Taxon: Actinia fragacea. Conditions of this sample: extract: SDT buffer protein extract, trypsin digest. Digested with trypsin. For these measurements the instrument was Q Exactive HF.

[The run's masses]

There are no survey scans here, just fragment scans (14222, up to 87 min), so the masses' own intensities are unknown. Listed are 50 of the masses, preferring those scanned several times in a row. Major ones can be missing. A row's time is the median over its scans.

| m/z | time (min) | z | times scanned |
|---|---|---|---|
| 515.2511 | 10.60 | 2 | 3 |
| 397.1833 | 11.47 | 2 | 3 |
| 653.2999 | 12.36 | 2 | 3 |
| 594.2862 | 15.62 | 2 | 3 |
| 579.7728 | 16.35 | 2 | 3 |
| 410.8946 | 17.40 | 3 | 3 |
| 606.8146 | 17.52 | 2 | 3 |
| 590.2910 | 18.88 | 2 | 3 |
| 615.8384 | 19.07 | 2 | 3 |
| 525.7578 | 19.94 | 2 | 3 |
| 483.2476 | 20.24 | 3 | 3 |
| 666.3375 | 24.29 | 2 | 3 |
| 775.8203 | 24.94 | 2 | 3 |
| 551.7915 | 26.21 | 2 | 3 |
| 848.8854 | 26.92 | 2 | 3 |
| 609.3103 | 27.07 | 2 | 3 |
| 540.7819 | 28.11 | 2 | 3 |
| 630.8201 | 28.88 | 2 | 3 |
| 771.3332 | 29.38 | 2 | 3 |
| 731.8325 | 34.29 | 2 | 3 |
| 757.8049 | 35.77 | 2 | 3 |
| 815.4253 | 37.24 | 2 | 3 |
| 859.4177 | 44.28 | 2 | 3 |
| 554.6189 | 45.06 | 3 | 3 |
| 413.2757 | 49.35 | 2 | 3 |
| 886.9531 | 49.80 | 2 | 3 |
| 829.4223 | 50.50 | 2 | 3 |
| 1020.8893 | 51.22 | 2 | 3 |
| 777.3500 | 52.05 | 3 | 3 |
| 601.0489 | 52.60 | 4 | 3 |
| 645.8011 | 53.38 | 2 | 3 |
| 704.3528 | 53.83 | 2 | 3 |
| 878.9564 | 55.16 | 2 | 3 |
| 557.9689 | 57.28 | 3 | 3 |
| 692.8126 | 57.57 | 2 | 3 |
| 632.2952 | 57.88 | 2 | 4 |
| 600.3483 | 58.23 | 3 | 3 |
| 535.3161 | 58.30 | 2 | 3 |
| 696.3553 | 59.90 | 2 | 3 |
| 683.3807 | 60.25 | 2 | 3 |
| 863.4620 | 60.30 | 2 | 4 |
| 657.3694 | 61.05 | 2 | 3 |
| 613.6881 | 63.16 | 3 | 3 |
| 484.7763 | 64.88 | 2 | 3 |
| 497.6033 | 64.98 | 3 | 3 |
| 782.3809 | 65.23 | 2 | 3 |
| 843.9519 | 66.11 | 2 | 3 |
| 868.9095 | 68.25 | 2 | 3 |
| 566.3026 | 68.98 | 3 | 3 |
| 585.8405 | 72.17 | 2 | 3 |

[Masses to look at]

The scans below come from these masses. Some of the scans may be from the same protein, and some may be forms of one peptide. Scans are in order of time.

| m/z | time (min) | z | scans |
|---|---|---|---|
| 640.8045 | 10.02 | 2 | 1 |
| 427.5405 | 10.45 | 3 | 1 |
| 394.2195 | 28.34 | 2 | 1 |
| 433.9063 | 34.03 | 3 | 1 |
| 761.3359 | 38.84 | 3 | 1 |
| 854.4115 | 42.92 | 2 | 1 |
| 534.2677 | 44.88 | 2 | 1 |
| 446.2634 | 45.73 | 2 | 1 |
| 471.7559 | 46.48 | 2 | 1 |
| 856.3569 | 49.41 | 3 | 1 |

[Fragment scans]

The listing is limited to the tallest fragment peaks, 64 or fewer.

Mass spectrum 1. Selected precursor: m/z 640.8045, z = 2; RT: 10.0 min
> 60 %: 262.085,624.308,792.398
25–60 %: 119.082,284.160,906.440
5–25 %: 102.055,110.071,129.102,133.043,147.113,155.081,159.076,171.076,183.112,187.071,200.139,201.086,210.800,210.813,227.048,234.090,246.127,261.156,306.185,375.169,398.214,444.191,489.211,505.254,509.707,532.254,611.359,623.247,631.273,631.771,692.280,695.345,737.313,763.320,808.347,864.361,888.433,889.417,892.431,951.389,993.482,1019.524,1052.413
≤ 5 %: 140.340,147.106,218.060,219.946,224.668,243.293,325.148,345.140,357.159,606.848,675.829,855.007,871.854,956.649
Ion assignments: imm. E (102.055); imm. H (110.071); y1-H2O (129.102); imm. C(cam) (133.043); y1 (147.113); a2 (234.090); y3 (261.156); b2 (262.085); b3-H2O (357.159); b3 (375.169); y4 (398.214); b4 (489.211); int. PAPEH (532.254); y6 (624.308); y7 (695.345); y8 (792.398); y9-H2O (888.433); y9-NH3 (889.417); y9 (906.440); y10 (1019.524)
Possible peptides:
* TC[Carbamidomethyl]LNPAPEHGGK, 0.75

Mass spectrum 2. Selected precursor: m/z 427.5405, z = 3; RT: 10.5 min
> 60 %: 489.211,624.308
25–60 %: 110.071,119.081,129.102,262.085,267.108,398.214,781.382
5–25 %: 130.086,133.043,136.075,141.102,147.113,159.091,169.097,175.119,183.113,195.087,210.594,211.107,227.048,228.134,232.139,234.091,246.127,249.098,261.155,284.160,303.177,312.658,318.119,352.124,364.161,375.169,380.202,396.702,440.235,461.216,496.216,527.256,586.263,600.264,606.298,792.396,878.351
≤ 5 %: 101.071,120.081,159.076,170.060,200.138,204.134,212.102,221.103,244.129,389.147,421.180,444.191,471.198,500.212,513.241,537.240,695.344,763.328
Ion assignments: imm. H (110.071); y1-H2O (129.102); y1-NH3 (130.086); imm. C(cam) (133.043); int. PA-CO (141.102); y1 (147.113); int. PA (169.097); int. HG (195.087); int. LN-CO (200.138); y2 (204.134); int. NP (212.102); int. LN (228.134); a2 (234.091); y3-NH3 (244.129); int. EH-H2O (249.098); y3 (261.155); b2 (262.085); int. EH (267.108); y6(2+) (312.658); int. PEH (364.161); b3 (375.169); y4-H2O (380.202); y8(2+) (396.702); y4 (398.214); int. PEHG (421.180); a4 (461.216); b4-H2O (471.198); b4 (489.211); y5 (527.256); b5 (586.263); y6-H2O (606.298); y6 (624.308); y7 (695.344); y8 (792.396)
Possible peptides:
* TC[Carbamidomethyl]LNPAPEHGGK, 0.75

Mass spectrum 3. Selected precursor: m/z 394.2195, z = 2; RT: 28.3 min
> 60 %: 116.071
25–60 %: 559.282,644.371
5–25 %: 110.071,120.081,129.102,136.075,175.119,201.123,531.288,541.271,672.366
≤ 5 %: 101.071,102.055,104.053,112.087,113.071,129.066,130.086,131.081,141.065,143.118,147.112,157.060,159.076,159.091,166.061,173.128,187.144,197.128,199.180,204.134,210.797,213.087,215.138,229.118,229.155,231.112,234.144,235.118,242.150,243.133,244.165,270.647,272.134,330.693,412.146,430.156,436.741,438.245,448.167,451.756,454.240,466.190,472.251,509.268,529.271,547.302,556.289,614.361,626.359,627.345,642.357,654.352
Ion assignments: imm. R-NH3 (112.087); y1 (116.071); int. LS-CO (173.128); int. LS (201.123); int. DL (229.118); y2 (229.155); b2 (272.134); b4-H2O (454.240); b4 (472.251); a5 (531.288); b5-H2O (541.271); b5 (559.282); a6 (644.371); b6-H2O (654.352); b6 (672.366)
Possible peptides:
* RDLSSLP, 0.95

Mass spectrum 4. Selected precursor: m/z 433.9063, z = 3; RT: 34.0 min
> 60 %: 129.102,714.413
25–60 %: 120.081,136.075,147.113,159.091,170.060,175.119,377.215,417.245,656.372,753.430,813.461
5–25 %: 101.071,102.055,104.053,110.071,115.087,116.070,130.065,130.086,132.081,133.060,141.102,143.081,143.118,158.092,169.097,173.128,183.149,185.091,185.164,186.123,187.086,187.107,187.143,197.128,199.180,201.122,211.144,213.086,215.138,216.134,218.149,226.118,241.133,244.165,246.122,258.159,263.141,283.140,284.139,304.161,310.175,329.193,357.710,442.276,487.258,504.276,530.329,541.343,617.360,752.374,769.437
Ion assignments: imm. E (102.055); a2 (115.087); b2 (143.081); y1-NH3 (158.092); imm. W (159.091); y1 (175.119); b6-NH3(2+) (284.139); y2 (304.161); y3 (417.245); y4 (530.329); b7-H2O (752.374); y6 (813.461)
Possible peptides:
* AASKEPWILER, 0.99

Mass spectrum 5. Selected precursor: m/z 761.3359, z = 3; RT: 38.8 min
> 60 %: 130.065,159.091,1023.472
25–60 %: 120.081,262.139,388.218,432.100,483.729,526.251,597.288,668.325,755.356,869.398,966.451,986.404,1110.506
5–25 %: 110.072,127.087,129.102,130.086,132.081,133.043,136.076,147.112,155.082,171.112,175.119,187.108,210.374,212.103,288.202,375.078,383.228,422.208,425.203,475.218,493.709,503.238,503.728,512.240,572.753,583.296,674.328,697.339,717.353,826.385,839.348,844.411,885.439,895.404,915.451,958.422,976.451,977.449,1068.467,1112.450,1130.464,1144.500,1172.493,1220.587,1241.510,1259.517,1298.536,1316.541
Ion assignments: imm. H (110.072); imm. F (120.081); int. GP-CO (127.087); y1-H2O (129.102); y1-NH3 (130.086); imm. C(cam) (133.043); imm. Y (136.076); y1 (147.112); int. GP (155.082); imm. W (159.091); int. GI (171.112); int. PN (212.103); y2 (262.139); y3 (425.203); y9-NH3(2+) (475.218); y9(2+) (483.729); b9(2+) (493.709); y10-H2O(2+) (503.238); y10-NH3(2+) (503.728); y10(2+) (512.240); y4 (526.251); b5 (583.296); y5 (597.288); y6 (668.325); b7 (697.339); y7 (755.356); b8 (826.385); y8 (869.398); a9 (958.422); y9 (966.451); b9 (986.404); y10 (1023.472); y11 (1110.506); a10 (1144.500); b10 (1172.493); b11-H2O (1241.510); b11 (1259.517); b12-H2O (1298.536); b12 (1316.541)
Possible peptides:
* FGIQHGGEC[Carbamidomethyl]WSGPNSAATYDK, 0.99

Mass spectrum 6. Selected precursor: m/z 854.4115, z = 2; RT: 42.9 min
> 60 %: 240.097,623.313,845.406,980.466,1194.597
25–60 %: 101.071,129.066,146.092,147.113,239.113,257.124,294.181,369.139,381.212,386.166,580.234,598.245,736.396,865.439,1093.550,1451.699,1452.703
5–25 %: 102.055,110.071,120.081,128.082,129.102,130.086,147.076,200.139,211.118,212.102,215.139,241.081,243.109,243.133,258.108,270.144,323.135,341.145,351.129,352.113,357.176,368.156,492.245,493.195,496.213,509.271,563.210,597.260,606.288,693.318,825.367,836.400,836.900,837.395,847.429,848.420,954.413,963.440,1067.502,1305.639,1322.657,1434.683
Ion assignments: a1 (101.071); imm. E (102.055); imm. F (120.081); y1-H2O (129.102); y1-NH3 (130.086); y1 (147.113); int. TL (215.139); b2-H2O (239.113); b2-NH3 (240.097); int. NQ (243.109); int. EI (243.133); b2 (257.124); int. QE (258.108); y2 (294.181); int. EIN (357.176); b3-H2O (368.156); b3-NH3 (369.139); y3 (381.212); b3 (386.166); y4-NH3 (492.245); b4-H2O (496.213); y4 (509.271); b5-H2O (597.260); b5-NH3 (598.245); y5-NH3 (606.288); y5 (623.313); y6 (736.396); b7-H2O (825.367); precursor-H2O(2+) (845.406); y7-H2O (847.429); y7-NH3 (848.420); y7 (865.439); b8-H2O (954.413); y8-NH3 (963.440); y8 (980.466); b9-H2O (1067.502); y9 (1093.550); y10 (1194.597); y11-NH3 (1305.639); y11 (1322.657); y12-NH3 (1434.683); y12 (1451.699); y12 13C (1452.703)
Possible peptides:
* QQEQTLDEINQSFK, 0.99

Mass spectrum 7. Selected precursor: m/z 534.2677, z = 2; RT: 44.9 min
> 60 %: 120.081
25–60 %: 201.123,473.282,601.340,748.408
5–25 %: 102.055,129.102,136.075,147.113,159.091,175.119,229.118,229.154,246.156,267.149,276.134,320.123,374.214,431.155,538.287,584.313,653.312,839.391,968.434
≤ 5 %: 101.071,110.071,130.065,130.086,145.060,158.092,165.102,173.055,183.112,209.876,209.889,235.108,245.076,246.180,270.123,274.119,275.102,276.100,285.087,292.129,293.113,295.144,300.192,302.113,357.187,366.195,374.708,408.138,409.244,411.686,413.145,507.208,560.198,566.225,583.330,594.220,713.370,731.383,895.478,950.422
Ion assignments: imm. Q (101.071); imm. F (120.081); a2 (145.060); y1-NH3 (158.092); b2 (173.055); y1 (175.119); y2 (246.156); int. FF-CO (267.149); int. FQ (276.134); a3 (292.129); int. FF (295.144); b3-H2O (302.113); b3 (320.123); y3-NH3 (357.187); y6-NH3(2+) (366.195); y3 (374.214); y6(2+) (374.708); y4 (473.282); y5-NH3 (584.313); y5 (601.340); y6-NH3 (731.383); y6 (748.408); y7 (895.478)
Possible peptides:
* DGFFQVQAR, 0.99

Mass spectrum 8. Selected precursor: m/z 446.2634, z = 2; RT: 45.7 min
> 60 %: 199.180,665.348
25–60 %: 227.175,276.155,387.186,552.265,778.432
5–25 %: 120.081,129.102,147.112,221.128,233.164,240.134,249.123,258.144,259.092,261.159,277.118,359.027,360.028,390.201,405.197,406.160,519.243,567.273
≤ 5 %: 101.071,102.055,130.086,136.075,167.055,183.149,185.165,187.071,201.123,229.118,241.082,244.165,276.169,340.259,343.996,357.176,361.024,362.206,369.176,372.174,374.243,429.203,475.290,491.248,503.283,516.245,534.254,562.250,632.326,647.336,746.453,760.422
Ion assignments: imm. E (102.055); imm. F (120.081); y1-H2O (129.102); y1-NH3 (130.086); y1 (147.112); a2 (199.180); b2 (227.175); int. IF-CO (233.164); int. EE-H2O (241.082); y2-H2O (258.144); int. EE (259.092); int. IF (261.159); y2 (276.155); int. LEE (372.174); b3 (374.243); y3-H2O (387.186); int. FLE (390.201); y3 (405.197); int. IFLE (503.283); int. FLEE (519.243); y5-H2O (647.336); y5 (665.348); y6-H2O (760.422); y6 (778.432)
Possible peptides:
* IIFLEEK, 0.50
* ILLFEEK, 0.40
More than one sequence is compatible with the scan.

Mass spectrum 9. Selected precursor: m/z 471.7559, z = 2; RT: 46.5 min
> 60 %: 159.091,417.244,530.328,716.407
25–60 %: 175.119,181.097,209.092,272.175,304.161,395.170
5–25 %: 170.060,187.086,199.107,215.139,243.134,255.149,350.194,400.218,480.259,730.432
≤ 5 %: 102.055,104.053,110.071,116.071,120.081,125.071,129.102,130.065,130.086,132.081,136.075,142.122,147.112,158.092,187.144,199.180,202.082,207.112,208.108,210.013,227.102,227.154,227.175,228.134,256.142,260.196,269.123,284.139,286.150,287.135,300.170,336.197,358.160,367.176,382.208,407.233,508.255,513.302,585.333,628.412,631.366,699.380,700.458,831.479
Compared with scan 4, the neutral mass is about 357.20 Da lighter. Shared peaks include that scan's y1, y2, y3 and y4.
Ion assignments: a1 (102.055); y1-NH3 (158.092); imm. W (159.091); y1 (175.119); a2 (199.107); int. IL-CO (199.180); b2-H2O (209.092); int. LE-CO (215.139); b2 (227.102); int. IL (227.175); int. LE (243.134); int. PW-CO (256.142); int. WI-CO (272.175); int. PW (284.139); y2-H2O (286.150); y2-NH3 (287.135); int. WI (300.170); y2 (304.161); y5-NH3(2+) (350.194); b3-H2O (395.170); y3-NH3 (400.218); y6(2+) (407.233); y3 (417.244); b4-H2O (508.255); y4-NH3 (513.302); y4 (530.328); y5-NH3 (699.380); y5 (716.407)
Possible peptides:
* EPWILER, 0.99

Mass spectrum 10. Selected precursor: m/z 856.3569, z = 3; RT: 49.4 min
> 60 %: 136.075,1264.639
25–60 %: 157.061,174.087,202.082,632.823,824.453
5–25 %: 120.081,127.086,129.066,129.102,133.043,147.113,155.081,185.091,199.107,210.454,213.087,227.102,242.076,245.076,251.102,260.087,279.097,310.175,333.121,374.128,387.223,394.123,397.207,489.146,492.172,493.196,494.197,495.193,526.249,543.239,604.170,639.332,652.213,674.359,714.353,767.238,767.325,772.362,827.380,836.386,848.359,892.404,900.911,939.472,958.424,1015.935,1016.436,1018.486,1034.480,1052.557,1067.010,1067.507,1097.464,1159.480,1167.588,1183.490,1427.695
Ion assignments: y1-H2O (129.102); imm. Y (136.075); y1 (147.113); a2 (174.087); int. PD-CO (185.091); y3(2+) (199.107); b2 (202.082); int. PD (213.087); b3-NH3 (242.076); int. DE (245.076); int. SY (251.102); int. SGD (260.087); int. DY (279.097); y2 (310.175); b4 (374.128); int. DYD (394.123); y3 (397.207); int. DDEE (489.146); y4 (526.249); y11(2+) (632.823); y5 (639.332); b6 (652.213); y12(2+) (714.353); b7 (767.238); y7 (824.453); y14-H2O(2+) (827.380); y14(2+) (836.386); y15-NH3(2+) (892.404); y15(2+) (900.911); y8 (939.472); y16(2+) (958.424); y17(2+) (1015.935); y17(2+) 13C (1016.436); y9 (1052.557); y18(2+) (1097.464); y10 (1167.588); y20(2+) (1183.490); y11 (1264.639); y12 (1427.695)
Possible peptides:
* NSGDYDDEEDYPDLDGKLESYK, 0.99

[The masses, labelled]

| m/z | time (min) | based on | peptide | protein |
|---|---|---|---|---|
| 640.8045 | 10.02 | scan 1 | TC[Carbamidomethyl]LNPAPEHGGK (uncertain) | - |
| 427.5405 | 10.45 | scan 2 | TC[Carbamidomethyl]LNPAPEHGGK (uncertain) | - |
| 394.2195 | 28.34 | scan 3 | RDLSSLP | Allograft inflammatory factor 1-like isoform X1 (A0A6P8I5U8) |
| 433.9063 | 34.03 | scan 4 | AASKEPWILER | Aminopeptidase (A0A6P8I2F1) |
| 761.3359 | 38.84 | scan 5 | FGIQHGGEC[Carbamidomethyl]WSGPNSAATYDK | Uncharacterized protein LOC116302554 (A0A6P8IME2) |
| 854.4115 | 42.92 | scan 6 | QQEQTLDEINQSFK | Allograft inflammatory factor 1-like isoform X1 (A0A6P8I5U8) |
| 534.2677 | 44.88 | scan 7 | DGFFQVQAR | Mucin-like protein (A0A6P8H454) |
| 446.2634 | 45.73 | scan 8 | IIFLEEK (only a guess) | - |
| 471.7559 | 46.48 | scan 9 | EPWILER | Aminopeptidase (A0A6P8I2F1) |
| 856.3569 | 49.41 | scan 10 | NSGDYDDEEDYPDLDGKLESYK | Allograft inflammatory factor 1-like isoform X1 (A0A6P8I5U8) |

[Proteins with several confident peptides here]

- Scans 3, 6 and 10: 3 peptides of Allograft inflammatory factor 1-like isoform X1 (LOC116296482, A0A6P8I5U8, Actinia tenebrosa). These scans cover residues 18-53 and 154-160 of its 160 residues.
- Scans 4 and 9: 2 peptides of Aminopeptidase (LOC116295370, A0A6P8I2F1, Actinia tenebrosa). These scans cover residues 815-825 of its 912 residues.